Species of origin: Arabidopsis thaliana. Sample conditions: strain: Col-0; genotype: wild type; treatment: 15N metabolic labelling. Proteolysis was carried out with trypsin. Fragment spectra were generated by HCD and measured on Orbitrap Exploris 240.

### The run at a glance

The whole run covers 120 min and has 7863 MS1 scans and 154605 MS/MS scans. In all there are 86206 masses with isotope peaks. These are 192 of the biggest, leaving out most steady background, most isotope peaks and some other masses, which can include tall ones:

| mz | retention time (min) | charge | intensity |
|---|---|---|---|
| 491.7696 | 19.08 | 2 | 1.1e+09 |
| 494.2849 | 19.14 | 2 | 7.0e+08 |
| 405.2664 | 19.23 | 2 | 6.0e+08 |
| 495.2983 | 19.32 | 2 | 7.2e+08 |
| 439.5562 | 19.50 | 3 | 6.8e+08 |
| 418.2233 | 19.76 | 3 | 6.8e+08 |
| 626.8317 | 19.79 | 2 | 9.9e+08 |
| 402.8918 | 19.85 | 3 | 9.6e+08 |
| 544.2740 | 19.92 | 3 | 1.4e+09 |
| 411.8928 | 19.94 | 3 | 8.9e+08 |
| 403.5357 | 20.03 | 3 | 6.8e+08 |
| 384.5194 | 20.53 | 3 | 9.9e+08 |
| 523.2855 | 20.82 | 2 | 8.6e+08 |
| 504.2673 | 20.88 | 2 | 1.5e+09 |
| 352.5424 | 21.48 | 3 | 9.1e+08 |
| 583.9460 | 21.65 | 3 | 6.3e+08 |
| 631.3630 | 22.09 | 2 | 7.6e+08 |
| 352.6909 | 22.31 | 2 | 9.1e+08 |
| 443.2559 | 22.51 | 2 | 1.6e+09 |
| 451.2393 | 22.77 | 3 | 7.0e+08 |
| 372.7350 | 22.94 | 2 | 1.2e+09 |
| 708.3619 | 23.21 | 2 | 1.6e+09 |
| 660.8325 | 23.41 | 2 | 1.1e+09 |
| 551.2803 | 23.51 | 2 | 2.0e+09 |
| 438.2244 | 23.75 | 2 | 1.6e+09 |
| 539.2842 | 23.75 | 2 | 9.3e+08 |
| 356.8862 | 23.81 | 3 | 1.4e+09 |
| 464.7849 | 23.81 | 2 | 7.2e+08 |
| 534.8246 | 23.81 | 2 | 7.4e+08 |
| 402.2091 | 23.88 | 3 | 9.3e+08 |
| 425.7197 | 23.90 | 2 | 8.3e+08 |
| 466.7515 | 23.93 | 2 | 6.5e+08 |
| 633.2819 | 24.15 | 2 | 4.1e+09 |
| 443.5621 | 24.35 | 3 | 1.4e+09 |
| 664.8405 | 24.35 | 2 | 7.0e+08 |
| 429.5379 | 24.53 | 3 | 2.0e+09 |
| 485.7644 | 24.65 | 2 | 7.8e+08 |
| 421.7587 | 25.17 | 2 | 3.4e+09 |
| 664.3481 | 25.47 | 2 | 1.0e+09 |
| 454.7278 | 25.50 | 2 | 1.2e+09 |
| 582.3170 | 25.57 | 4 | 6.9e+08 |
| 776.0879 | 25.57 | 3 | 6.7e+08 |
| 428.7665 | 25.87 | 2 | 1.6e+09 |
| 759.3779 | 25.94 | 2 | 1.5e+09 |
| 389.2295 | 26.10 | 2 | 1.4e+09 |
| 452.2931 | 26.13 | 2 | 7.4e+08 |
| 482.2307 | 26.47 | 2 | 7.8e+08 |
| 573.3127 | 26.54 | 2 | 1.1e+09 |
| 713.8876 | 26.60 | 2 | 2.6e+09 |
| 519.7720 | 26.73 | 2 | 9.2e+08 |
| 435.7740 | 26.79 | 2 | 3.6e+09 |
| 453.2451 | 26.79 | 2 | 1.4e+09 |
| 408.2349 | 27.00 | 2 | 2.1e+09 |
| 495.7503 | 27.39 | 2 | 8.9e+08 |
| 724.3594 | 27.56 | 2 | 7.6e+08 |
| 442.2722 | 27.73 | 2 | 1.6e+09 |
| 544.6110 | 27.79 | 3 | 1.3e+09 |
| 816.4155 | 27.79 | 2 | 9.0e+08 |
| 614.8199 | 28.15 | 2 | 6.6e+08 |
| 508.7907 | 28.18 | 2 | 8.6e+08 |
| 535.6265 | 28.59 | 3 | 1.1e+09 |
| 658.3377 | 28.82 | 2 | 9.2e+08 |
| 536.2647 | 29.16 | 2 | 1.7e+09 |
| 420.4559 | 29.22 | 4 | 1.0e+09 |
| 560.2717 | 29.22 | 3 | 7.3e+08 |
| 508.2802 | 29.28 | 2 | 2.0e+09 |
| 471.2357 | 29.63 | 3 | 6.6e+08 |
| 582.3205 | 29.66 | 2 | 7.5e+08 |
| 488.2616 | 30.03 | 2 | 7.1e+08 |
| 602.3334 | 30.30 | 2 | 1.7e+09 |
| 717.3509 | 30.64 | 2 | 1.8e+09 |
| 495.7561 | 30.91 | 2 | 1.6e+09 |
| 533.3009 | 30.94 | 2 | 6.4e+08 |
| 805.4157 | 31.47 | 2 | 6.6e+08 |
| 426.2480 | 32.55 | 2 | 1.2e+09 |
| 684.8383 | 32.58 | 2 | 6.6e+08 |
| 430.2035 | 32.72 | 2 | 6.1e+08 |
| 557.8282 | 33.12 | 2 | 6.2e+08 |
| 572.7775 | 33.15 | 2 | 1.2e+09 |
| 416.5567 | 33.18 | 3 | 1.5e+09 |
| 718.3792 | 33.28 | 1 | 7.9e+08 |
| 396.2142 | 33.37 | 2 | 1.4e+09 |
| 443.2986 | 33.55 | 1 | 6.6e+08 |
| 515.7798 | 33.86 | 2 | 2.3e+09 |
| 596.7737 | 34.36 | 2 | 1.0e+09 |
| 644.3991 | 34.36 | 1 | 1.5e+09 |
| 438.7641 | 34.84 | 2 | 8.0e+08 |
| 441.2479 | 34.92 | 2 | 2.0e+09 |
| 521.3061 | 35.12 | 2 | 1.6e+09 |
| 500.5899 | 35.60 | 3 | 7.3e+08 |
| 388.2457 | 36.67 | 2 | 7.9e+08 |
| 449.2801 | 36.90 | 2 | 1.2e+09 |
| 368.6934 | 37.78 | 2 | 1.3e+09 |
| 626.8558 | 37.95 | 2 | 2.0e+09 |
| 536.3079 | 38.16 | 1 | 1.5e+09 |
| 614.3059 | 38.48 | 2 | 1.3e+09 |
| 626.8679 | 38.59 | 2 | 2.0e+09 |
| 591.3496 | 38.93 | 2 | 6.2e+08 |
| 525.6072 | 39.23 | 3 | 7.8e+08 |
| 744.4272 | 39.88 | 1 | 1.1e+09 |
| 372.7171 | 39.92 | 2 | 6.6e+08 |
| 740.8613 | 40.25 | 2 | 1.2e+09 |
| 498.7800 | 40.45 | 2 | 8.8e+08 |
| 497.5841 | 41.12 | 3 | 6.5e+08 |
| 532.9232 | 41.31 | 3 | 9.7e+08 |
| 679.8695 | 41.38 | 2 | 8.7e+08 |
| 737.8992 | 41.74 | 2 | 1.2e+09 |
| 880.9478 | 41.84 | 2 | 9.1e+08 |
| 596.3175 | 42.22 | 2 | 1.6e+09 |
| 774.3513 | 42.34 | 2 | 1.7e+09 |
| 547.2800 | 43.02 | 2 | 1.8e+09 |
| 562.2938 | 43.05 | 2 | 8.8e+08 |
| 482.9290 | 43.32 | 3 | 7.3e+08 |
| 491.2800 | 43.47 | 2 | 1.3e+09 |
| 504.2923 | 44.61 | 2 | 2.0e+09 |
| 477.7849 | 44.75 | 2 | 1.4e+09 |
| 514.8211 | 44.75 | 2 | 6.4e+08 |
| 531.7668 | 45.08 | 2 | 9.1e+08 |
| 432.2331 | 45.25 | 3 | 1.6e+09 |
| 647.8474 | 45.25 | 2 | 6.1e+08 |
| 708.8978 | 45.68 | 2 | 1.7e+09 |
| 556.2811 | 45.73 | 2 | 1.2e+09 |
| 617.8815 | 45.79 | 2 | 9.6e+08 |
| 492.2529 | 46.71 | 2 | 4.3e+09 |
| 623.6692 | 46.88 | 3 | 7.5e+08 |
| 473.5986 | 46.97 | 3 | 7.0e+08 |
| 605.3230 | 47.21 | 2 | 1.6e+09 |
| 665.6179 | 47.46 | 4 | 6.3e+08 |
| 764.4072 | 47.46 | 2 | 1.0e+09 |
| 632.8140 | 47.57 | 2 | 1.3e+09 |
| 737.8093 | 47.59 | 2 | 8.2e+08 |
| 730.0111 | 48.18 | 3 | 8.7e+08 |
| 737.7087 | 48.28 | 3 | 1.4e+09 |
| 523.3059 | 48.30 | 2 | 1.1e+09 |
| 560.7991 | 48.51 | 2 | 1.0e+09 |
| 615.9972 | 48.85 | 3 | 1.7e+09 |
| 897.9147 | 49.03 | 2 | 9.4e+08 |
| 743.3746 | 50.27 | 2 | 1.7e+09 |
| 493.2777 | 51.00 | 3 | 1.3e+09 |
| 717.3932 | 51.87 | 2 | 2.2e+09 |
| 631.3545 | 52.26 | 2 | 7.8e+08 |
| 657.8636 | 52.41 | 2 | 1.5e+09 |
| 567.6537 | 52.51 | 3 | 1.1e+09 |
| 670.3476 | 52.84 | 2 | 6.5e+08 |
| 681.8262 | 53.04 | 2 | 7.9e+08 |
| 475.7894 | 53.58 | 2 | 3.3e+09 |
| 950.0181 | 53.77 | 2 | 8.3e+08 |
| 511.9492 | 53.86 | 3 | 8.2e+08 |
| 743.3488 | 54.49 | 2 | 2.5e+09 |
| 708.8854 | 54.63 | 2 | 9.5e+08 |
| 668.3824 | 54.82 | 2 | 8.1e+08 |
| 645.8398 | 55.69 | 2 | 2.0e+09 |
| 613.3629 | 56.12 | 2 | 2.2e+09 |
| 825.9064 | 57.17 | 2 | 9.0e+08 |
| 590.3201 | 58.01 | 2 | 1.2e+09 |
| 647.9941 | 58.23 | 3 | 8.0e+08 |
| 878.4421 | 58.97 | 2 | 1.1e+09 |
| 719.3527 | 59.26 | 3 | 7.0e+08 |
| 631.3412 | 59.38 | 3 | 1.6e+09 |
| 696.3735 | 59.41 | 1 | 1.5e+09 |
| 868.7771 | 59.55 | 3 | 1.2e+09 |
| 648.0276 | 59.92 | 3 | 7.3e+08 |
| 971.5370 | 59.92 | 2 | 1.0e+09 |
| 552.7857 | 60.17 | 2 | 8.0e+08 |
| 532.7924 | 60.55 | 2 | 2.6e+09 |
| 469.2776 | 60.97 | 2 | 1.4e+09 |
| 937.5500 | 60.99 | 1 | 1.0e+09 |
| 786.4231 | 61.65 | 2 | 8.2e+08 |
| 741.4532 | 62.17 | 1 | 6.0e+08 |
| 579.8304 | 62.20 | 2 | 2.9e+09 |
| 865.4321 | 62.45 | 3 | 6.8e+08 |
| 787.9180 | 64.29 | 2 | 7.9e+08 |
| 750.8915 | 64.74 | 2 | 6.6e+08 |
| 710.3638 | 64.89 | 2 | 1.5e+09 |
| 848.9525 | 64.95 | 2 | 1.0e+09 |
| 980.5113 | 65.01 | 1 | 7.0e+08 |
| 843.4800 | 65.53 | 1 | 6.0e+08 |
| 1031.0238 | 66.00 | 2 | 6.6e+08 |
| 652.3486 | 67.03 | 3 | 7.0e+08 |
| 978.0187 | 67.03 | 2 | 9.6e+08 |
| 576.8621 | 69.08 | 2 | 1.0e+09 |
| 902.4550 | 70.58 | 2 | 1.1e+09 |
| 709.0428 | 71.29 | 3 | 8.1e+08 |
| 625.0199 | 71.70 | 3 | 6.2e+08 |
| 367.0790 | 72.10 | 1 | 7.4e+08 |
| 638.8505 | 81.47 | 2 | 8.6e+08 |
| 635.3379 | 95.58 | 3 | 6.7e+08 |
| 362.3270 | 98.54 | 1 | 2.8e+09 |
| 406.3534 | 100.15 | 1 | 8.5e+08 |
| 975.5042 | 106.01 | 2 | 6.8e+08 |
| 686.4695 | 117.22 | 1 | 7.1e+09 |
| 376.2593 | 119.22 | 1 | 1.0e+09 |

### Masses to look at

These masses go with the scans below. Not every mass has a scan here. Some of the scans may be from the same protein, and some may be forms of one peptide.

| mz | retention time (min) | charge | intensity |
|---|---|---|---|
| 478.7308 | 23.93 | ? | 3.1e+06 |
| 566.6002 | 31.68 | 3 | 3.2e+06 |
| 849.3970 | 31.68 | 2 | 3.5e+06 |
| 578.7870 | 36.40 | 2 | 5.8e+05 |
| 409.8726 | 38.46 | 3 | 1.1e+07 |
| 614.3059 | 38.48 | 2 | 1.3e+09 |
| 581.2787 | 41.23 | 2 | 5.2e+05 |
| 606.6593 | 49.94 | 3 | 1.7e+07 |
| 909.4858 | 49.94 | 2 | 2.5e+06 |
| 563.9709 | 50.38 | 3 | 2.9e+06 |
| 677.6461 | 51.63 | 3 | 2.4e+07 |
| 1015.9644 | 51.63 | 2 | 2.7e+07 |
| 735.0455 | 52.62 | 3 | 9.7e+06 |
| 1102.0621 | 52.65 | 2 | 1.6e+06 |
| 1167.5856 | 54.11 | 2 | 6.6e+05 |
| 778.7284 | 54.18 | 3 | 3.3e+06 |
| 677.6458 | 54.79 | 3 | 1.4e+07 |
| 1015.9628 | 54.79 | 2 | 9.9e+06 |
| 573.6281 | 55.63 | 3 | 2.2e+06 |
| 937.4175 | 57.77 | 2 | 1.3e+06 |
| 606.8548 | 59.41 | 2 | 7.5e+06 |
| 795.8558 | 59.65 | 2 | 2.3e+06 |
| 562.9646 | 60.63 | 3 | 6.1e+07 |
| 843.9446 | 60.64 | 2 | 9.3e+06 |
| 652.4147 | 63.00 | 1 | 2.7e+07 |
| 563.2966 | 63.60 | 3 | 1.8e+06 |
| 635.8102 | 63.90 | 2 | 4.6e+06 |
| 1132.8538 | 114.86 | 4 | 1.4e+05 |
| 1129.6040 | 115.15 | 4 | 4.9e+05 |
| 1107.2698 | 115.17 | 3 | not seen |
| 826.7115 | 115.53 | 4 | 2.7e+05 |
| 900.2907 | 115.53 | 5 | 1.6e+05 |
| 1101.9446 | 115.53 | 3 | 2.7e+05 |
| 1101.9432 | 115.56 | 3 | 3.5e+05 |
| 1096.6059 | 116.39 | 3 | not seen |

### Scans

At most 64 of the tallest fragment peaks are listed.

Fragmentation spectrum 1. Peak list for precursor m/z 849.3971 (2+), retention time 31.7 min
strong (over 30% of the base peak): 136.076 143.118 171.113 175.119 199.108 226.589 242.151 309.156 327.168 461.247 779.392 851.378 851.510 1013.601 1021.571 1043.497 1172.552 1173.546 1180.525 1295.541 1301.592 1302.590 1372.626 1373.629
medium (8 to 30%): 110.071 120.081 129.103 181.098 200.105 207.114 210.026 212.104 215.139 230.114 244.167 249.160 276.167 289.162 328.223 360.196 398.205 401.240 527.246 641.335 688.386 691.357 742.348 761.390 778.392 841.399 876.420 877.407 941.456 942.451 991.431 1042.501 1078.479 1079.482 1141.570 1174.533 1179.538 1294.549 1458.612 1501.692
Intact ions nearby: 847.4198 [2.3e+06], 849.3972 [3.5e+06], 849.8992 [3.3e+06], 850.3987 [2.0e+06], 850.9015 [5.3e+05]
Marked peaks: {"136.08": "immonium Y", "171.11": "a2", "175.12": "y1", "181.10": "b2-H2O", "199.11": "b2", "289.16": "y2", "309.16": "b3-H2O", "327.17": "b3", "360.20": "y3", "398.21": "b4", "461.25": "y4", "527.25": "b5", "691.36": "y6", "778.39": "y7", "941.46": "y8", "1042.50": "y9"}
Candidate: PTQAEETYSMVTANR (high)

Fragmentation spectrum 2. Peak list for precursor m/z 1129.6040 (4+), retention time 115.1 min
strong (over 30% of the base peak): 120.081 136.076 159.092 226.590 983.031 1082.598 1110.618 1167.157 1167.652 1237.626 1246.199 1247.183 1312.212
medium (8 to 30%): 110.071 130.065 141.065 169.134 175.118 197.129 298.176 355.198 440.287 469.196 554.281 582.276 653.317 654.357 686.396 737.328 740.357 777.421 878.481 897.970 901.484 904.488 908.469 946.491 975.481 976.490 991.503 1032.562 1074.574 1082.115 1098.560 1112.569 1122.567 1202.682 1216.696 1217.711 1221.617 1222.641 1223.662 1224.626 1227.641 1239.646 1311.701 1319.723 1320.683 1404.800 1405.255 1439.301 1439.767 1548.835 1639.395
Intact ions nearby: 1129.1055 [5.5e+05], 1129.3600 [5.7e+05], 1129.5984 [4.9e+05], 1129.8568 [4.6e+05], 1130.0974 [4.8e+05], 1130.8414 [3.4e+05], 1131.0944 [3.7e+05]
Marked peaks: {"110.07": "immonium H", "120.08": "immonium F", "136.08": "immonium Y", "159.09": "immonium W", "175.12": "y1", "298.18": "int(PVT)", "355.20": "int(PVTG)", "878.48": "y7", "897.97": "y15 2+", "975.48": "b7", "976.49": "y8-NH3", "983.03": "y17 2+", "1032.56": "y18 2+", "1082.12": "y19 2+", "1110.62": "y20 2+", "1122.57": "b8", "1167.16": "y21 2+", "1167.65": "y21 2+ iso1", "1202.68": "y22 2+", "1221.62": "b9", "1246.20": "y23 2+", "1319.72": "y24 2+"}
Candidate: WLHFFMLFVPVTGLWM[Oxidation]SALGVVGLALNLRAYDFVSQEIR selected as M+3 (low); WLHFFMLFVPVTGLW[Oxidation]MSALGVVGLALNLRAYDFVSQEIR selected as M+3 (very low); WLHFFM[Oxidation]LFVPVTGLWMSALGVVGLALNLRAYDFVSQEIR selected as M+3 (very low)

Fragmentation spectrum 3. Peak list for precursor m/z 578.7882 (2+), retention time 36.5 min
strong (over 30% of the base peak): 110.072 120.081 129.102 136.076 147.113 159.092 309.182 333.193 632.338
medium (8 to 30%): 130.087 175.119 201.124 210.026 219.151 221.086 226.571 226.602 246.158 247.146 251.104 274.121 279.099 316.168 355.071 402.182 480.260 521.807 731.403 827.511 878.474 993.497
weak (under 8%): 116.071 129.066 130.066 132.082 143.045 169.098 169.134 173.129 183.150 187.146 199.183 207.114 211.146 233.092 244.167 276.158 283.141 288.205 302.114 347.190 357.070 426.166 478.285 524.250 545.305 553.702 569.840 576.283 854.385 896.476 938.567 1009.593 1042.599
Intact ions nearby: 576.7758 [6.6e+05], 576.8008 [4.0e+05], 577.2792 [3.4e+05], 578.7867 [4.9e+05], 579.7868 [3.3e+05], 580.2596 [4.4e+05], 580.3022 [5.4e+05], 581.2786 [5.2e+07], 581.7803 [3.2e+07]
Marked peaks: {"120.08": "immonium F", "136.08": "immonium Y", "175.12": "y1", "251.10": "a2", "279.10": "b2", "288.21": "y2", "426.17": "b3", "545.31": "y4", "632.34": "y5", "731.40": "y6", "878.47": "y7", "993.50": "y8"}
Candidate: YDFVSQEIR (high)

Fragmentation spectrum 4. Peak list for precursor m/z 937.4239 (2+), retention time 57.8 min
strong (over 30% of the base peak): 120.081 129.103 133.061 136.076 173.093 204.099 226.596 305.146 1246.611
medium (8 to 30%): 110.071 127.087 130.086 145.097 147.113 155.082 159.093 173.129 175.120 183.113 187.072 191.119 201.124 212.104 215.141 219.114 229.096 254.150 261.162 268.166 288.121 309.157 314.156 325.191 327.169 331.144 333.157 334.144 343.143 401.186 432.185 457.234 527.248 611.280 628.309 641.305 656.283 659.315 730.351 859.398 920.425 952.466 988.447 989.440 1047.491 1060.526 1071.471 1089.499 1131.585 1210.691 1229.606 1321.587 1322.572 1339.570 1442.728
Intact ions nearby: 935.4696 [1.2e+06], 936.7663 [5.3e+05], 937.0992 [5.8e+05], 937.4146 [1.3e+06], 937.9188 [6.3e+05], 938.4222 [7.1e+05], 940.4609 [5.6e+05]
Marked peaks: {"120.08": "immonium F", "133.06": "y1", "136.08": "immonium Y", "145.10": "int(TA-CO)", "155.08": "int(TA-H2O)", "173.09": "int(TA)", "173.13": "int(VT-CO)", "183.11": "int(VT-H2O)", "187.07": "y2-NH3", "191.12": "a2", "201.12": "int(VT)", "204.10": "y2", "212.10": "int(NP)", "219.11": "b2", "288.12": "y3-NH3", "305.15": "y3", "309.16": "int(PTQ-H2O)", "327.17": "int(PTQ)", "333.16": "b3", "527.25": "int(PTQAE)", "641.31": "b6-H2O", "659.32": "b6", "730.35": "b7", "859.40": "b8", "988.45": "b9", "1071.47": "b10-H2O", "1089.50": "b10", "1321.59": "b12-H2O", "1322.57": "b12-NH3", "1339.57": "b12"}
Candidate: AFNPTQAEETYSMVTAN (high)

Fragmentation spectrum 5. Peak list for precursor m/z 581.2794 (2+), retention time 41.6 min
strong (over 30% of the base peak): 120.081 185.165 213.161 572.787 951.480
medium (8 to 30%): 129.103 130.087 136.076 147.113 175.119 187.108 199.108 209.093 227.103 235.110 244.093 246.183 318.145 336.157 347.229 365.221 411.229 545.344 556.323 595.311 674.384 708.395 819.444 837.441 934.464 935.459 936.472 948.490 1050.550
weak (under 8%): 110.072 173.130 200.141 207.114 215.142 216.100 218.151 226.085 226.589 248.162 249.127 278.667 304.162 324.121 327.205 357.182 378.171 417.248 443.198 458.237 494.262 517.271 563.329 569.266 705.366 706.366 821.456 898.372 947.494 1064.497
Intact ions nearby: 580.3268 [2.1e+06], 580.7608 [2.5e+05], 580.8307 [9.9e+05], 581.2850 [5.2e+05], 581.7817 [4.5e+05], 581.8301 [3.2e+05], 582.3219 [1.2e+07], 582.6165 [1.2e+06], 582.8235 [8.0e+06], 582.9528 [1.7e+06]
Marked peaks: {"120.08": "immonium F", "129.10": "y1-H2O", "130.09": "y1-NH3", "136.08": "immonium Y", "147.11": "y1", "199.11": "a2", "209.09": "b2-H2O", "227.10": "b2", "248.16": "y2", "378.17": "int(FET)", "411.23": "y3", "935.46": "y7", "1064.50": "y8"}
Candidate: PEFETFYTK (medium)

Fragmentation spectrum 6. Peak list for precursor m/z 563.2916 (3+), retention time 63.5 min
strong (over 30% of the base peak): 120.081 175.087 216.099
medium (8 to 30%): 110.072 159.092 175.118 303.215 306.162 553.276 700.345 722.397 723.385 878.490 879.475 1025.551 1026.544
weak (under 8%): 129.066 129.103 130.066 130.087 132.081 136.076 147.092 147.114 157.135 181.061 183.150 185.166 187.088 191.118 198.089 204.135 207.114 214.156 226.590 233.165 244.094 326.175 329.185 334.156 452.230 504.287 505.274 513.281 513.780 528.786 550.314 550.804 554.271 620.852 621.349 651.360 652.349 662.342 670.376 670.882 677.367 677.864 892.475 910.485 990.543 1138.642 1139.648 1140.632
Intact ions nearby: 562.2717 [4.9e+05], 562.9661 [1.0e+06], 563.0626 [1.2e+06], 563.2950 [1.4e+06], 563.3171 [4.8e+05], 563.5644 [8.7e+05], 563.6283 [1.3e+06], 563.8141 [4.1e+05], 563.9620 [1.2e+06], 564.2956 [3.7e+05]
Marked peaks: {"120.08": "immonium F", "159.09": "immonium W", "175.12": "y1", "198.09": "int(SQ-H2O)", "216.10": "int(SQ)", "303.22": "y2", "306.16": "a2", "329.19": "int(SQI)", "334.16": "b2", "505.27": "y4", "513.78": "y9 2+", "652.35": "y5", "662.34": "b5", "677.86": "y12 2+", "723.39": "y6", "879.48": "y8", "1026.54": "y9", "1139.65": "y10"}
Candidate: FWSQIFGVAFSN[Deamidated]KR (fairly high)

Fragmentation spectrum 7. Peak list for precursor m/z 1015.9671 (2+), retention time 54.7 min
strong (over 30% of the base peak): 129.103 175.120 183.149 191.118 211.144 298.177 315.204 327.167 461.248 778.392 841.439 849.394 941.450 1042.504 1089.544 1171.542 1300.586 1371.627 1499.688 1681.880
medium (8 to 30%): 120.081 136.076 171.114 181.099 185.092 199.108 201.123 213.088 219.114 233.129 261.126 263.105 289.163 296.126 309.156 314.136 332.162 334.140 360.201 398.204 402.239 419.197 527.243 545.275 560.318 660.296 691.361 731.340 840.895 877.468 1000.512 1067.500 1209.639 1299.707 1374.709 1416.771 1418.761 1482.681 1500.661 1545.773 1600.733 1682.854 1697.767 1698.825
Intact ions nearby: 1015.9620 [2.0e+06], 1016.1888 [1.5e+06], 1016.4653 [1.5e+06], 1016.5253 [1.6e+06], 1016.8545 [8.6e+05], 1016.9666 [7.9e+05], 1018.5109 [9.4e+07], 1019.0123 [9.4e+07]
Relative to scan 1, the neutral mass is about 333.14 Da heavier. Recurring here: scan 1's y1, y2, y3, y4, y6, y7, y8 and y9. Shifted by that mass: that scan's b3 to 660.30 (b6 here), b4 to 731.34 (b7 here).
Marked peaks: {"120.08": "immonium F", "136.08": "immonium Y", "171.11": "int(PT-CO)", "175.12": "y1", "181.10": "int(PT-H2O)", "185.09": "int(N[Deamidated]P-CO)", "191.12": "a2", "199.11": "int(PT)", "201.12": "int(VT)", "213.09": "int(N[Deamidated]P)", "219.11": "b2", "263.11": "int(FN[Deamidated])", "289.16": "y2", "296.13": "int(N[Deamidated]PT-H2O)", "309.16": "int(PTQ-H2O)", "314.14": "int(N[Deamidated]PT)", "327.17": "int(PTQ)", "334.14": "b3", "360.20": "y3", "398.20": "int(PTQA)", "419.20": "int(SMVT)", "461.25": "y4", "560.32": "y5", "660.30": "b6", "691.36": "y6", "731.34": "b7", "778.39": "y7", "840.90": "y15-NH3 2+", "849.39": "y15 2+", "941.45": "y8", "1042.50": "y9", "1171.54": "y10", "1300.59": "y11", "1371.63": "y12", "1499.69": "y13", "1600.73": "y14", "1697.77": "y15"}
Candidate: AFN[Deamidated]PTQAEETYSMVTANR (high)

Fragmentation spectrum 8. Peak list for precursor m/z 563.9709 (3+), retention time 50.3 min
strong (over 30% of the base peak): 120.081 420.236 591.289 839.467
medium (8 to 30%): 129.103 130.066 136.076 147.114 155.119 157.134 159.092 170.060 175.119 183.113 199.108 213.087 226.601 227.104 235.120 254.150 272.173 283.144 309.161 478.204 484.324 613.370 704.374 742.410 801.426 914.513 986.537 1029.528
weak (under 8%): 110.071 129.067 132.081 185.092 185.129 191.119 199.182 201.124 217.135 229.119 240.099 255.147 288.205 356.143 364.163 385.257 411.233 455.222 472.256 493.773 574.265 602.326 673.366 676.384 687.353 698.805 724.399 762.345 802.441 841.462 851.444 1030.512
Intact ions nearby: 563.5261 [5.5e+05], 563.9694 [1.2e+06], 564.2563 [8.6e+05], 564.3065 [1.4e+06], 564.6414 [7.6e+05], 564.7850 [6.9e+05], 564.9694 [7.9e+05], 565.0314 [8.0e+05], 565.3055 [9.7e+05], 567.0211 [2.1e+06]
Marked peaks: {"110.07": "immonium H", "120.08": "immonium F", "175.12": "y1", "199.11": "int(PE-CO)", "201.12": "int(EV-CO)", "227.10": "int(PE)", "229.12": "int(EV)", "235.12": "b2", "255.15": "y2-NH3", "272.17": "y2", "364.16": "b3", "385.26": "y3", "411.23": "y7-H2O 2+", "420.24": "y7 2+", "478.20": "b4", "484.32": "y4", "493.77": "y8 2+", "574.27": "b5-NH3", "591.29": "b5", "613.37": "y5", "676.38": "a6", "687.35": "b6-NH3", "704.37": "b6", "724.40": "y6-H2O", "742.41": "y6", "839.47": "y7", "851.44": "b7", "986.54": "y8"}
Candidate: PHENLIFPEEVLPR (high)

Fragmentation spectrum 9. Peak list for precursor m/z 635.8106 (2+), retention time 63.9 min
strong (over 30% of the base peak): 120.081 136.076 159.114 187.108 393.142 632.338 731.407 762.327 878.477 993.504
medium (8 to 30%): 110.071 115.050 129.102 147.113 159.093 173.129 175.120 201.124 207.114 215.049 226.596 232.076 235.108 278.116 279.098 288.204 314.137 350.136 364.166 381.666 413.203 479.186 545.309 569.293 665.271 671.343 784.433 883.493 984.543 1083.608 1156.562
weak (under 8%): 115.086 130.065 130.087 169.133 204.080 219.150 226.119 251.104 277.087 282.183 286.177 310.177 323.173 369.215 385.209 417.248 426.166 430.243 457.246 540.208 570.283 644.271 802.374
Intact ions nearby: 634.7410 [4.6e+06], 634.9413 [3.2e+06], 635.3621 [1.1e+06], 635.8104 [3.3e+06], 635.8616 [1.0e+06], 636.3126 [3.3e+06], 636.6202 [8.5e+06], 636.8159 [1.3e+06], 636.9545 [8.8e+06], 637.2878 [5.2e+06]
Compared with scan 3, this peptide measures about 114.04 Da heavier. Shared peaks include that scan's y1, y2, y4, y5, y6, y7 and y8. Shifted by that mass: that scan's b2 to 393.14 (b3 here), b3 to 540.21 (b4 here).
Marked peaks: {"115.05": "b1", "120.08": "immonium F", "136.08": "immonium Y", "159.11": "int(VS-CO)", "175.12": "y1", "187.11": "int(VS)", "251.10": "int(YD-CO)", "278.12": "b2", "279.10": "int(YD)", "288.20": "y2", "393.14": "b3", "417.25": "y3", "426.17": "int(YDF)", "540.21": "b4", "545.31": "y4", "632.34": "y5", "731.41": "y6", "878.48": "y7", "993.50": "y8", "1156.56": "y9"}
Candidate: [Carbamyl]-AYDFVSQEIR (fairly high)

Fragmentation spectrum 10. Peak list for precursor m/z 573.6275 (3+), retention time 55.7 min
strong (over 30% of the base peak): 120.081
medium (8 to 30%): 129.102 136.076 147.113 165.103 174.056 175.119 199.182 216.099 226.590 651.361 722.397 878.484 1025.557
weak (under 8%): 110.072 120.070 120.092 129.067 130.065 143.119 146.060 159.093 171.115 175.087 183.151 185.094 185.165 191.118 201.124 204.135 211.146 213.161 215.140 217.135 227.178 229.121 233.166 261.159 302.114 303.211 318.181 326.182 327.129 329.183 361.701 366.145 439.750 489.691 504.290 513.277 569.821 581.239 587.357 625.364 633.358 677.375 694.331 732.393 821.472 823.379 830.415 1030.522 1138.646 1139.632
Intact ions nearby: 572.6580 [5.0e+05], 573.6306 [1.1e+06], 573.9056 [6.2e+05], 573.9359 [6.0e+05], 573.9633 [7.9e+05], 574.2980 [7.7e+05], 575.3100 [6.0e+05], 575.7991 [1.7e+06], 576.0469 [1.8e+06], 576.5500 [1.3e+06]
Marked peaks: {"120.08": "immonium F", "143.12": "int(VA-CO)", "159.09": "immonium W", "171.12": "int(VA)", "175.12": "y1", "216.10": "int(SQ)", "233.17": "int(IF-CO)", "261.16": "int(IF)", "303.21": "y2", "318.18": "int(IFG)", "326.18": "y5 2+", "329.18": "int(SQI)", "361.70": "y6 2+", "366.15": "b2", "439.75": "y8 2+", "504.29": "y4", "513.28": "y9 2+", "569.82": "y10 2+", "581.24": "b4", "633.36": "y5-H2O", "651.36": "y5", "677.38": "y12 2+", "694.33": "b5", "722.40": "y6", "821.47": "y7", "823.38": "b6-H2O", "878.48": "y8", "1025.56": "y9", "1138.65": "y10"}
Candidate: FW[Dioxidation]SQIFGVAFSNKR (fairly high)

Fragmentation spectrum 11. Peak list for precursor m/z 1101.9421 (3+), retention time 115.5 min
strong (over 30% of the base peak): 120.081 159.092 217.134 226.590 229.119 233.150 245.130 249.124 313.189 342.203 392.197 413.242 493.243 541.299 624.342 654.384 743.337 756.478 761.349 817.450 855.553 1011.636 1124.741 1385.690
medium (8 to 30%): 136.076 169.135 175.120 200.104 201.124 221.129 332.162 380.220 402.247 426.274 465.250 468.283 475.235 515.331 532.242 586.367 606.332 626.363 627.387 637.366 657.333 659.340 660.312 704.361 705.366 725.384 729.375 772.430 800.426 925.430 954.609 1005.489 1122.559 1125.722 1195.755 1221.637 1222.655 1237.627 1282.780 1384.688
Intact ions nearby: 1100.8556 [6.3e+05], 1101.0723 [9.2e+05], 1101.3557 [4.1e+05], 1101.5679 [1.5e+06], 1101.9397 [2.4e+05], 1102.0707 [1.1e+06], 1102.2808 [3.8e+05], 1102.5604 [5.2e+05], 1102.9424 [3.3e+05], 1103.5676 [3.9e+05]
Marked peaks: {"120.08": "immonium F", "159.09": "immonium W", "175.12": "y1", "313.19": "int(GVVG)", "402.25": "y3", "468.28": "int(PVTGL)", "515.33": "y4", "586.37": "y5", "756.48": "y7", "855.55": "y8", "954.61": "y9", "1011.64": "y10", "1122.56": "b8", "1195.76": "y12", "1221.64": "b9", "1282.78": "y13"}
Candidate: WLHFFMLFVPVTGLWM[Oxidation]SALGVVGLALNLR (fairly high)

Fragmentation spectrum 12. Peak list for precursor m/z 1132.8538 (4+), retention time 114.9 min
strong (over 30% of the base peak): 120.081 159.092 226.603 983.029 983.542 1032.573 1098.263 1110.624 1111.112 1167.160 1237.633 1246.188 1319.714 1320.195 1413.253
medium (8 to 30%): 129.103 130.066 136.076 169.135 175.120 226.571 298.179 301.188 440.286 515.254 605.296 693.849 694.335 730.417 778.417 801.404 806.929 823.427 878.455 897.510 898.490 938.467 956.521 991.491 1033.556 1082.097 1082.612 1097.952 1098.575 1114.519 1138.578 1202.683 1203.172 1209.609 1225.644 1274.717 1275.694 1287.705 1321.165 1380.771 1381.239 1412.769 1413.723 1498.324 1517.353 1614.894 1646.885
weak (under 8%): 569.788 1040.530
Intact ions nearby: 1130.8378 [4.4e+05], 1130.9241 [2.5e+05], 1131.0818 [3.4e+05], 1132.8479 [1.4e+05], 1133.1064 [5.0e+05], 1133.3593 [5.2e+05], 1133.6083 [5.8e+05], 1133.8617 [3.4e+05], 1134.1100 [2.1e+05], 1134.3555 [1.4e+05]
Marked peaks: {"120.08": "immonium F", "136.08": "immonium Y", "159.09": "immonium W", "175.12": "y1", "298.18": "int(PVT)", "569.79": "b8 2+", "605.30": "y10-H2O 2+", "983.03": "y17 2+", "991.49": "b7", "1032.57": "y18 2+", "1082.10": "y19 2+", "1097.95": "y30 3+", "1110.62": "y20 2+", "1138.58": "b8", "1167.16": "y21 2+", "1202.68": "y22 2+", "1209.61": "y10-H2O", "1237.63": "b9", "1246.19": "y23 2+", "1319.71": "y24 2+", "1412.77": "y25 2+"}
Candidate: WLHFFM[Oxidation]LFVPVTGLWM[Oxidation]SALGVVGLALNLRAYDFVSQEIR (fairly high)

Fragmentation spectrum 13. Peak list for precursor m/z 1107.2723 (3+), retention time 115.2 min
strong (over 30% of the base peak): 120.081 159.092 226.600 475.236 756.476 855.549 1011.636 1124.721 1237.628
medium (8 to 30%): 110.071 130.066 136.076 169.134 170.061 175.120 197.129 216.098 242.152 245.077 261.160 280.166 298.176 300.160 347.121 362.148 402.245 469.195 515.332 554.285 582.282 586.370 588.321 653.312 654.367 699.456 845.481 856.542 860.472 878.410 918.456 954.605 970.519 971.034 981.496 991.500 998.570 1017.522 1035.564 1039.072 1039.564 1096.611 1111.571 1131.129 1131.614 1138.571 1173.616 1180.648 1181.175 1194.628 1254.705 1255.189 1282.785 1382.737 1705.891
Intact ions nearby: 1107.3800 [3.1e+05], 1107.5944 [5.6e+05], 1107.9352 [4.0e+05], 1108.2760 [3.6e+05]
Relative to scan 11, this peptide measures about 15.99 Da heavier. Recurring here: scan 11's y3, y4, y5, y7, y8, y9, y10 and y13. Moved by the same mass: scan 11's b8 to 1138.57, b9 to 1237.63.
Marked peaks: {"110.07": "immonium H", "120.08": "immonium F", "159.09": "immonium W", "169.13": "int(VP-CO)", "175.12": "y1", "197.13": "int(VP)", "242.15": "int(ALG)", "261.16": "int(LF)", "280.17": "int(PVT-H2O)", "298.18": "int(PVT)", "402.25": "y3", "515.33": "y4", "586.37": "y5", "654.37": "int(PVTGLW)", "699.46": "y6", "756.48": "y7", "855.55": "y8", "878.41": "b6", "954.61": "y9", "991.50": "b7", "1011.64": "y10", "1124.72": "y11", "1138.57": "b8", "1237.63": "b9", "1282.79": "y13"}
Candidate: WLHFFM[Oxidation]LFVPVTGLWM[Oxidation]SALGVVGLALNLR (high)

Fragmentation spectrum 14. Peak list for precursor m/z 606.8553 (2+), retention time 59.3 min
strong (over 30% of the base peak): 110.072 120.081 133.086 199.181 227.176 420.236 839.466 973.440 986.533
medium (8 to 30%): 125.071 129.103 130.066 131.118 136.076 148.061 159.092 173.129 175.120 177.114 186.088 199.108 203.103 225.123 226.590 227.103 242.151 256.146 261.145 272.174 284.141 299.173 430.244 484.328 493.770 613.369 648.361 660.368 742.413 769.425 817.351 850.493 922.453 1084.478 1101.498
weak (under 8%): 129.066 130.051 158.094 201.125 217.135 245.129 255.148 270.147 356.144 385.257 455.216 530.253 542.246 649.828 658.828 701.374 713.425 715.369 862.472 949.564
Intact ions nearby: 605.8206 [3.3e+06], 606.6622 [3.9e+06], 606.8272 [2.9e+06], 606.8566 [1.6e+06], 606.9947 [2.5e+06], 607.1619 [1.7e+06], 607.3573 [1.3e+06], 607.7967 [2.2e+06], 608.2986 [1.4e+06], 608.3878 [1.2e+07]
Compared with scan 8, this peptide measures about 477.19 Da lighter. Shared peaks include scan 8's y3, y4, y5, y6, y7, y7 2+, y8 and y8 2+. Moved by the same mass: scan 8's b6 to 227.18 (b2 here).
Marked peaks: {"120.08": "immonium F", "158.09": "y1-NH3", "175.12": "y1", "199.11": "int(PE-CO)", "199.18": "a2", "217.14": "int(FP-CO)", "227.10": "int(PE)", "227.18": "b2", "245.13": "int(FP)", "255.15": "y2-NH3", "272.17": "y2", "356.14": "int(PEE)", "385.26": "y3", "420.24": "y7 2+", "455.22": "int(PEEV)", "484.33": "y4", "493.77": "y8 2+", "613.37": "y5", "742.41": "y6", "839.47": "y7", "986.53": "y8"}
Candidate: LIFPEEVLPR (high)

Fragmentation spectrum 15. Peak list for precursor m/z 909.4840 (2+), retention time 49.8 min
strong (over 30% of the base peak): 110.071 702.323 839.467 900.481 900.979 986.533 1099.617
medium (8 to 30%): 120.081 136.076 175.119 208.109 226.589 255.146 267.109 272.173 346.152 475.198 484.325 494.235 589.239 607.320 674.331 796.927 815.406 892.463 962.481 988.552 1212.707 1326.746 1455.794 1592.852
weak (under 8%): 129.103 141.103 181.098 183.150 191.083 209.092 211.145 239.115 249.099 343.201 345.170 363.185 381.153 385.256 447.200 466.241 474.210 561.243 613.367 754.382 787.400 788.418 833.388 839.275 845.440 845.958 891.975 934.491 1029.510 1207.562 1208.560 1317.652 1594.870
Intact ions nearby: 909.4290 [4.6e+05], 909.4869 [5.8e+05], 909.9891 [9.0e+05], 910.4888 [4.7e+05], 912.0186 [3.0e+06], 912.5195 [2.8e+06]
Against scan 8, the neutral mass is about 128.06 Da heavier. Shared peaks include that scan's y1, y2, y3, y4, y5, y7 and y8.
Marked peaks: {"110.07": "immonium H", "120.08": "immonium F", "175.12": "y1", "183.15": "int(LP-CO)", "208.11": "b2-H2O", "209.09": "b2-NH3", "211.15": "int(LP)", "239.12": "int(HE-CO)", "249.10": "int(HE-H2O)", "255.15": "y2-NH3", "267.11": "int(HE)", "272.17": "y2", "345.17": "b3-H2O", "346.15": "b3-NH3", "381.15": "int(HEN)", "385.26": "y3", "474.21": "b4-H2O", "475.20": "b4-NH3", "484.33": "y4", "494.24": "int(HENL)", "589.24": "b5-NH3", "613.37": "y5", "702.32": "b6-NH3", "788.42": "y13-NH3 2+", "796.93": "y13 2+", "815.41": "b7-NH3", "839.47": "y7", "900.48": "parent-H2O 2+", "900.98": "parent-NH3 2+", "962.48": "b8-NH3", "986.53": "y8", "1099.62": "y9", "1212.71": "y10", "1326.75": "y11", "1455.79": "y12", "1592.85": "y13"}
Candidate: QPHENLIFPEEVLPR (high)

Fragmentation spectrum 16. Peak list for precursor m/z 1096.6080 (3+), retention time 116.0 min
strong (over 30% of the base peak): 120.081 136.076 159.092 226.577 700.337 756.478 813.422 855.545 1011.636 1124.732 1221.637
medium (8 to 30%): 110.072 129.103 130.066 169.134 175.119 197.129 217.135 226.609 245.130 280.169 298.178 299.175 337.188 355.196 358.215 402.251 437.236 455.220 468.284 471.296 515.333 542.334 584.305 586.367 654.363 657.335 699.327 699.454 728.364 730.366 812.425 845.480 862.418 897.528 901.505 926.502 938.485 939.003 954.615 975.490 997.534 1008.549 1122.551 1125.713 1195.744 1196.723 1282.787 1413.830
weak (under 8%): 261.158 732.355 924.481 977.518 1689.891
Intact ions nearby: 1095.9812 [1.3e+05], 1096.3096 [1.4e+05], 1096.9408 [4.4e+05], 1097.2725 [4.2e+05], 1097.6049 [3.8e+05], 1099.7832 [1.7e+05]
Compared with scan 11, this peptide measures about 16.00 Da lighter. Recurring here: scan 11's y4, y5, y7, y8, y9, y10, y12 and y13.
Marked peaks: {"110.07": "immonium H", "120.08": "immonium F", "159.09": "immonium W", "169.13": "int(VP-CO)", "175.12": "y1", "197.13": "int(VP)", "280.17": "int(PVT-H2O)", "298.18": "int(PVT)", "299.18": "int(ALN)", "402.25": "y3", "437.24": "b3", "468.28": "int(PVTGL)", "515.33": "y4", "584.31": "b4", "586.37": "y5", "654.36": "int(PVTGLW)", "699.45": "y6", "756.48": "y7", "855.55": "y8", "862.42": "b6", "954.62": "y9", "975.49": "b7", "1011.64": "y10", "1122.55": "b8", "1124.73": "y11", "1195.74": "y12", "1221.64": "b9", "1282.79": "y13", "1413.83": "y14"}
Candidate: WLHFFMLFVPVTGLWMSALGVVGLALNLR (high)

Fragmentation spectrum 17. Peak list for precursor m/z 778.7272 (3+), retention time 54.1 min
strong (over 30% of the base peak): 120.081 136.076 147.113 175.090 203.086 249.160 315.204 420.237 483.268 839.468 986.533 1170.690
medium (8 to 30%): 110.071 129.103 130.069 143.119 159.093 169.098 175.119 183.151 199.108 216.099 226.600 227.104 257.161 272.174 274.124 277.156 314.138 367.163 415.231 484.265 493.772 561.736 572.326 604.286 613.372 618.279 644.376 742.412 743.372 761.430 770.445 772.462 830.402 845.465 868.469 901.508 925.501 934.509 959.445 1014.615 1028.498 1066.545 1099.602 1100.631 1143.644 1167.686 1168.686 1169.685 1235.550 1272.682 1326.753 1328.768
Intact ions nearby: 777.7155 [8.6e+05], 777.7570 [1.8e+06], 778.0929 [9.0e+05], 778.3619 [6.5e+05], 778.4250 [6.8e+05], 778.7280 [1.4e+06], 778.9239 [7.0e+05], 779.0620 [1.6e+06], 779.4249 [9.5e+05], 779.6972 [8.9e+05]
Against scan 15, this peptide measures about 516.21 Da heavier. Recurring here: that scan's y1, y2, y5, y7, y8 and y11.
Marked peaks: {"110.07": "immonium H", "120.08": "immonium F", "175.09": "a2", "175.12": "y1", "203.09": "b2", "272.17": "y2", "274.12": "b3", "420.24": "y7 2+", "493.77": "y8 2+", "561.74": "b10 2+", "613.37": "y5", "618.28": "b11 2+", "742.41": "y6", "839.47": "y7", "845.47": "y14 2+", "986.53": "y8", "1066.55": "y18 2+", "1235.55": "b11", "1326.75": "y11"}
Candidate: MAAQDQPHENLIFPEEVLPR (high)

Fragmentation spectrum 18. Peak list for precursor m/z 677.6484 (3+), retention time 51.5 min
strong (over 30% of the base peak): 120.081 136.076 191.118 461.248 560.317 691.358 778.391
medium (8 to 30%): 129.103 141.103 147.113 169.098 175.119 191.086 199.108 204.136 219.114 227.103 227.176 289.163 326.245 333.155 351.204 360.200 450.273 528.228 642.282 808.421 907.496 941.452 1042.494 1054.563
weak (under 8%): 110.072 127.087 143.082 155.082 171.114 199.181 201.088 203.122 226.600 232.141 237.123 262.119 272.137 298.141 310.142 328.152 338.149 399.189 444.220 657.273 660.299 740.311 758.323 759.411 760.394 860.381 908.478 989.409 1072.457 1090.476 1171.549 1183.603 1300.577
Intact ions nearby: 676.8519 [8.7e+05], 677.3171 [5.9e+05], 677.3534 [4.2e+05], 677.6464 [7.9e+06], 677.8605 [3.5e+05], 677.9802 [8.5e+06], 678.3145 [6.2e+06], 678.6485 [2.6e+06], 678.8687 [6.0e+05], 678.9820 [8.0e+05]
Same neutral mass as scan 7, at another charge, but 3 min earlier. A modification may sit on another residue here, which would move the fragments between the two sites. Recurring here: scan 7's y4, y5, y6, y7, y8, y9, y10 and y11.
Marked peaks: {"120.08": "immonium F", "136.08": "immonium Y", "171.11": "int(PT-CO)", "175.12": "y1", "191.12": "a2", "199.11": "int(PT)", "201.09": "int(Q[Deamidated]A)", "219.11": "b2", "262.12": "int(FN)", "272.14": "y2-NH3", "289.16": "y2", "310.14": "int(PTQ[Deamidated]-H2O)", "328.15": "int(PTQ[Deamidated])", "333.16": "b3", "360.20": "y3", "399.19": "int(PTQ[Deamidated]A)", "444.22": "y4-NH3", "461.25": "y4", "528.23": "int(PTQ[Deamidated]AE)", "560.32": "y5", "642.28": "b6-H2O", "657.27": "int(PTQ[Deamidated]AEE)", "660.30": "b6", "691.36": "y6", "778.39": "y7", "860.38": "b8", "941.45": "y8", "1042.49": "y9", "1072.46": "b10-H2O", "1090.48": "b10", "1171.55": "y10", "1300.58": "y11"}
Candidate: AFNPTQ[Deamidated]AEETYSMVTANR (fairly high); AFN[Deamidated]PTQAEETYSMVTANR (very low)

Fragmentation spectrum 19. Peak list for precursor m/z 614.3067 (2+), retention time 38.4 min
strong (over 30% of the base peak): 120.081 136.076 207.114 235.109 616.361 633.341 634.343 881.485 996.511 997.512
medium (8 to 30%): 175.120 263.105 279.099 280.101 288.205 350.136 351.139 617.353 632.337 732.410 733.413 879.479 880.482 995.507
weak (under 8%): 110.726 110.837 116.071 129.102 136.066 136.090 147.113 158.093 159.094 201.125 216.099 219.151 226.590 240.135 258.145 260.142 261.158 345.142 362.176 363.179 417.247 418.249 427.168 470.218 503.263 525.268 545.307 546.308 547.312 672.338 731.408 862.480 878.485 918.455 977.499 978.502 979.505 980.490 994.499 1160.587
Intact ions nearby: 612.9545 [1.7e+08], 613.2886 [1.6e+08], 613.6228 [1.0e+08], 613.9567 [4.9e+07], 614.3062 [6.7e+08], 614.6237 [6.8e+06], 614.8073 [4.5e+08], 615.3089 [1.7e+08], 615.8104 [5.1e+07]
Against scan 9, the neutral mass is about 43.01 Da lighter. The peaks in common include scan 9's y1, y2, y3, y4, y5, y6 and y7. Shifted by that mass: scan 9's b2 to 235.11, b3 to 350.14.
Marked peaks: {"120.08": "immonium F", "136.08": "immonium Y", "158.09": "y1-NH3", "175.12": "y1", "207.11": "a2", "235.11": "b2", "288.21": "y2", "345.14": "int(SQE)", "350.14": "b3", "362.18": "int(DFV)", "417.25": "y3", "545.31": "y4", "632.34": "y5", "731.41": "y6", "878.49": "y7"}
Candidate: AYDFVSQEIR (high)

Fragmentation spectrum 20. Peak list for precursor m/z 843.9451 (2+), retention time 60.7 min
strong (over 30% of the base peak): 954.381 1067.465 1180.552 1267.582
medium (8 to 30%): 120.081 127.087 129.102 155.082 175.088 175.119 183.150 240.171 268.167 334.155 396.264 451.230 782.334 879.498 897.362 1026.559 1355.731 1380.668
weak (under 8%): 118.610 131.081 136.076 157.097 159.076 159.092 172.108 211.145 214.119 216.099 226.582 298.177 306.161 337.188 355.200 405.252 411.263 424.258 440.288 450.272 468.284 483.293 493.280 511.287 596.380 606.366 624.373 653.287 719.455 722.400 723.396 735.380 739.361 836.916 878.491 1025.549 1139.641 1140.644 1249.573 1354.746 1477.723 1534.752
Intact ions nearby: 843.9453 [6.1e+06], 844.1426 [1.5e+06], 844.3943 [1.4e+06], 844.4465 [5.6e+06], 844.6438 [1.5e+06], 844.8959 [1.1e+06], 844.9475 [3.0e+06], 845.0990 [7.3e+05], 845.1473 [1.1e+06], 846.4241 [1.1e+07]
Relative to scan 6, this peptide measures about 0.98 Da lighter. Shared peaks include that scan's b2 and y1. Moved by the same mass: that scan's y6 to 722.40, y8 to 878.49, y9 to 1025.55.
Marked peaks: {"120.08": "immonium F", "159.09": "immonium W", "175.12": "y1", "306.16": "a2", "334.16": "b2", "722.40": "y6", "878.49": "y8", "1025.55": "y9"}
Candidate: FWSQIFGVAFSNKR (fairly high)

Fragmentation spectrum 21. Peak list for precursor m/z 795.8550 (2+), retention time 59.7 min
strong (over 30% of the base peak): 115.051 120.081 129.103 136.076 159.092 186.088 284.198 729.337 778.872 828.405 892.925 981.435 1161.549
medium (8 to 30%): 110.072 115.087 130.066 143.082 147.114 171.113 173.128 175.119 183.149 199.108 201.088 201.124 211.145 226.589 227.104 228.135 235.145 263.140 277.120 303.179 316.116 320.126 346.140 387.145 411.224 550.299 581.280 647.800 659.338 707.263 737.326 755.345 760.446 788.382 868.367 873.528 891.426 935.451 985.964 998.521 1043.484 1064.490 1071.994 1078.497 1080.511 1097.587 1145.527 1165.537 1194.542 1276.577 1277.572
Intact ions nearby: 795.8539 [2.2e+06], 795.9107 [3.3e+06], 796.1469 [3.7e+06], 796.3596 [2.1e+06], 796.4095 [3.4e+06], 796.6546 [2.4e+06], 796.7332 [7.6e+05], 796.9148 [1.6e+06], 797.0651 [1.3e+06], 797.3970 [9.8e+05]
Marked peaks: {"115.05": "b1", "120.08": "immonium F", "129.10": "y1-H2O", "136.08": "immonium Y", "147.11": "y1", "186.09": "b2", "316.12": "int(AED)", "411.22": "y3", "581.28": "y9 2+", "659.34": "y5", "788.38": "y6", "935.45": "y7", "1064.49": "y8", "1161.55": "y9", "1276.58": "y10", "1277.57": "y10 iso1"}
Candidate: [Carbamyl]-AAEDPEFETFYTK (medium)

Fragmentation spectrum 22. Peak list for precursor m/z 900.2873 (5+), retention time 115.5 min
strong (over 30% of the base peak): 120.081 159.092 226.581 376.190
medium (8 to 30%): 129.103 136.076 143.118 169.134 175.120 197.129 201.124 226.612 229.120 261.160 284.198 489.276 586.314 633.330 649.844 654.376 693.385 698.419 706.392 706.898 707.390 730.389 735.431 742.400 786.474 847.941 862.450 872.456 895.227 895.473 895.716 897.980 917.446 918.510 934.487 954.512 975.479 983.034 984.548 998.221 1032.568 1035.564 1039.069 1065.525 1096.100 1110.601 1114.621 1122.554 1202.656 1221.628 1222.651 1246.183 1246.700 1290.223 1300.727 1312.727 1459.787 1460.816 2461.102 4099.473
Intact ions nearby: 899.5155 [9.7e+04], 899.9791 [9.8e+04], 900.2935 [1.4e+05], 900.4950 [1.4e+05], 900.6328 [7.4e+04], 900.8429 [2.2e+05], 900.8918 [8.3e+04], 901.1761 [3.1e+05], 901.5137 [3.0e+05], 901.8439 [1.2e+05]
Marked peaks: {"120.08": "immonium F", "136.08": "immonium Y", "159.09": "immonium W", "175.12": "y1", "862.45": "y14 2+", "897.98": "y15 2+", "954.51": "y16 2+", "975.48": "b7", "983.03": "y17 2+", "1032.57": "y18 2+", "1110.60": "y20 2+", "1122.55": "b8", "1202.66": "y22 2+", "1221.63": "b9", "1246.18": "y23 2+"}
Candidate: WLHFFMLFVPVTGLWMSALGVVGLALNLRAYDFVSQEIR selected as M+1 (fairly high)

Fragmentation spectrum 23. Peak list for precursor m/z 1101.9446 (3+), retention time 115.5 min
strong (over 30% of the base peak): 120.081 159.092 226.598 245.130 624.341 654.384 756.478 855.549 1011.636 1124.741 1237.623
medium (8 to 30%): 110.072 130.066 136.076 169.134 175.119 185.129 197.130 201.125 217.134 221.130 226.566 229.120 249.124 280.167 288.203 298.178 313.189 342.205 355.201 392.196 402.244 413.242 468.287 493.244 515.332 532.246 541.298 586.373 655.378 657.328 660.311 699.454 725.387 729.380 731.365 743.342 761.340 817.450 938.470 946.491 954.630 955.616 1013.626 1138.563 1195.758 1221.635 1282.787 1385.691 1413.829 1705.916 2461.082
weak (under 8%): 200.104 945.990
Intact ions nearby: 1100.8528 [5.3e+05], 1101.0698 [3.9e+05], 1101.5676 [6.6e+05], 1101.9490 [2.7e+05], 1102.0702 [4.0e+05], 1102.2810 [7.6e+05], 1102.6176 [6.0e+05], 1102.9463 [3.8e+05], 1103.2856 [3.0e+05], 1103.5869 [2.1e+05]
The same precursor as scan 11 and at about the same time. A modification may sit on another residue here, which would move the fragments between the two sites. The peaks in common include that scan's y3, y4, y5, y7, y8, y10, y12 and y13.
Marked peaks: {"110.07": "immonium H", "120.08": "immonium F", "159.09": "immonium W", "169.13": "int(VP-CO)", "175.12": "y1", "185.13": "int(AL)", "197.13": "int(VP)", "201.13": "int(VT)", "280.17": "int(PVT-H2O)", "288.20": "y2", "298.18": "int(PVT)", "313.19": "int(GVVG)", "355.20": "int(PVTG)", "402.24": "y3", "468.29": "int(PVTGL)", "515.33": "y4", "586.37": "y5", "699.45": "y6", "731.37": "b5", "756.48": "y7", "855.55": "y8", "945.99": "b15 2+", "946.49": "b15 2+ iso1", "1011.64": "y10", "1138.56": "b8", "1195.76": "y12", "1237.62": "b9", "1282.79": "y13", "1413.83": "y14"}
Candidate: WLHFFM[Oxidation]LFVPVTGLWMSALGVVGLALNLR (high)

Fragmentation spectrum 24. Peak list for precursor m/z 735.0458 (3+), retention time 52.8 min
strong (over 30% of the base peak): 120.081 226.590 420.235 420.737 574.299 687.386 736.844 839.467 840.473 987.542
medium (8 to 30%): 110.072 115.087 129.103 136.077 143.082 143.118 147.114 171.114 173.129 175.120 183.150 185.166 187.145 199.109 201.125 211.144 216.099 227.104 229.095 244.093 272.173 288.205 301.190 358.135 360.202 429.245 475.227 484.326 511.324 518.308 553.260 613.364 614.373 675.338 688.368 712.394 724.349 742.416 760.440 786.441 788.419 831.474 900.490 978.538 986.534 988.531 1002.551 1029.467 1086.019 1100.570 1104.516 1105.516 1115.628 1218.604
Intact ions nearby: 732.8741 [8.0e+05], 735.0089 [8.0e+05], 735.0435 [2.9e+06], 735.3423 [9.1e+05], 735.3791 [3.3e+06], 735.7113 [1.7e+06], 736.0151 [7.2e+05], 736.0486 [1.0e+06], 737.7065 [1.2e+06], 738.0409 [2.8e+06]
Compared with scan 17, the neutral mass is about 131.04 Da lighter. The peaks in common include that scan's y1, y2, y5, y6, y7, y7 2+ and y8. Shifted by that mass: that scan's b3 to 143.08 (b2 here), b11 to 1104.52 (b10 here).
Marked peaks: {"110.07": "immonium H", "115.09": "a2", "120.08": "immonium F", "143.08": "b2", "175.12": "y1", "272.17": "y2", "420.24": "y7 2+", "420.74": "y7 2+ iso1", "484.33": "y4", "613.36": "y5", "742.42": "y6", "788.42": "y13-NH3 2+", "839.47": "y7", "900.49": "y15-H2O 2+", "986.53": "y8", "1104.52": "b10"}
Candidate: AAQDQPHENLIFPEEVLPR (high)

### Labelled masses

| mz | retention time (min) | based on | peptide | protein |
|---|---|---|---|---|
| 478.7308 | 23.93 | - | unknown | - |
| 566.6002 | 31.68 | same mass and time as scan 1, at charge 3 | PTQAEETYSMVTANR | psbD |
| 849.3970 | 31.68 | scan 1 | PTQAEETYSMVTANR | psbD |
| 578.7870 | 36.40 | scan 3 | YDFVSQEIR | psbD |
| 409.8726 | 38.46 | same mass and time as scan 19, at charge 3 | AYDFVSQEIR | psbD |
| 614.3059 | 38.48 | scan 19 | AYDFVSQEIR | psbD |
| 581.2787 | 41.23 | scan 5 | PEFETFYTK (uncertain) | psbD, if the peptide is right |
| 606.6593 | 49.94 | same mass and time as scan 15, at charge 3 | QPHENLIFPEEVLPR | psbD |
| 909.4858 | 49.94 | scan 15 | QPHENLIFPEEVLPR | psbD |
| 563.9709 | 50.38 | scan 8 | PHENLIFPEEVLPR | psbD |
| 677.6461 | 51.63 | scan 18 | AFNPTQ[Deamidated]AEETYSMVTANR (site uncertain) | psbD |
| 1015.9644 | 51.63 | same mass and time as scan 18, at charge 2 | AFNPTQ[Deamidated]AEETYSMVTANR (site uncertain) | psbD |
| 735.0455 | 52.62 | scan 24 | AAQDQPHENLIFPEEVLPR | psbD |
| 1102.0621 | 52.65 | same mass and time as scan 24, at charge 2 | AAQDQPHENLIFPEEVLPR | psbD |
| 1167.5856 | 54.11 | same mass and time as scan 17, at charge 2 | MAAQDQPHENLIFPEEVLPR | psbD |
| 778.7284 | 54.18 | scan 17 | MAAQDQPHENLIFPEEVLPR | psbD |
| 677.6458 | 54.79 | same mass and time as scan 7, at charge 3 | AFN[Deamidated]PTQAEETYSMVTANR | psbD |
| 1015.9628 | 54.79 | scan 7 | AFN[Deamidated]PTQAEETYSMVTANR | psbD |
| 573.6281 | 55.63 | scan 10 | FW[Dioxidation]SQIFGVAFSNKR | psbD |
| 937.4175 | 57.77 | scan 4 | AFNPTQAEETYSMVTAN | psbD |
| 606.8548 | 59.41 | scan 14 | LIFPEEVLPR | psbD |
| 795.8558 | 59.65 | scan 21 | [Carbamyl]-AAEDPEFETFYTK (uncertain) | psbD, if the peptide is right |
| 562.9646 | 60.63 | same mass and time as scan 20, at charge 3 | FWSQIFGVAFSNKR | psbD |
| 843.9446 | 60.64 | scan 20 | FWSQIFGVAFSNKR | psbD |
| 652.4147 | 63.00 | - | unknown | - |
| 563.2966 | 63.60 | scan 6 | FWSQIFGVAFSN[Deamidated]KR | psbD |
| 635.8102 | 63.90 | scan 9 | [Carbamyl]-AYDFVSQEIR | psbD |
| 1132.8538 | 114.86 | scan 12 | WLHFFM[Oxidation]LFVPVTGLWM[Oxidation]SALGVVGLALNLRAYDFVSQEIR | psbD |
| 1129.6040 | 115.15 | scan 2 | WLHFFMLFVPVTGLWM[Oxidation]SALGVVGLALNLRAYDFVSQEIR selected as M+3 (site uncertain) | psbD |
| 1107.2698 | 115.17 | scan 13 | WLHFFM[Oxidation]LFVPVTGLWM[Oxidation]SALGVVGLALNLR | psbD |
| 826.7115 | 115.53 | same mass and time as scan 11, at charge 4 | WLHFFMLFVPVTGLWM[Oxidation]SALGVVGLALNLR | psbD |
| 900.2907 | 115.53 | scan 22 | WLHFFMLFVPVTGLWMSALGVVGLALNLRAYDFVSQEIR selected as M+1 | psbD |
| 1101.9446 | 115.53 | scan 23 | WLHFFM[Oxidation]LFVPVTGLWMSALGVVGLALNLR | psbD |
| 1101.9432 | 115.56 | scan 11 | WLHFFMLFVPVTGLWM[Oxidation]SALGVVGLALNLR | psbD |
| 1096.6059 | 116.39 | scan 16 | WLHFFMLFVPVTGLWMSALGVVGLALNLR | psbD |

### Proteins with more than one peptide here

- Scans 1, 2, 3, 4, 6, 7, 8, 9, 10, 11, 12, 13, 14, 15, 16, 17, 18, 19, 20, 22, 23 and 24: 13 peptides of Photosystem II D2 protein (psbD, P56761). These scans cover residues 235-305 and 330-349 of its 353 residues. Scans 5 and 21 may belong here too.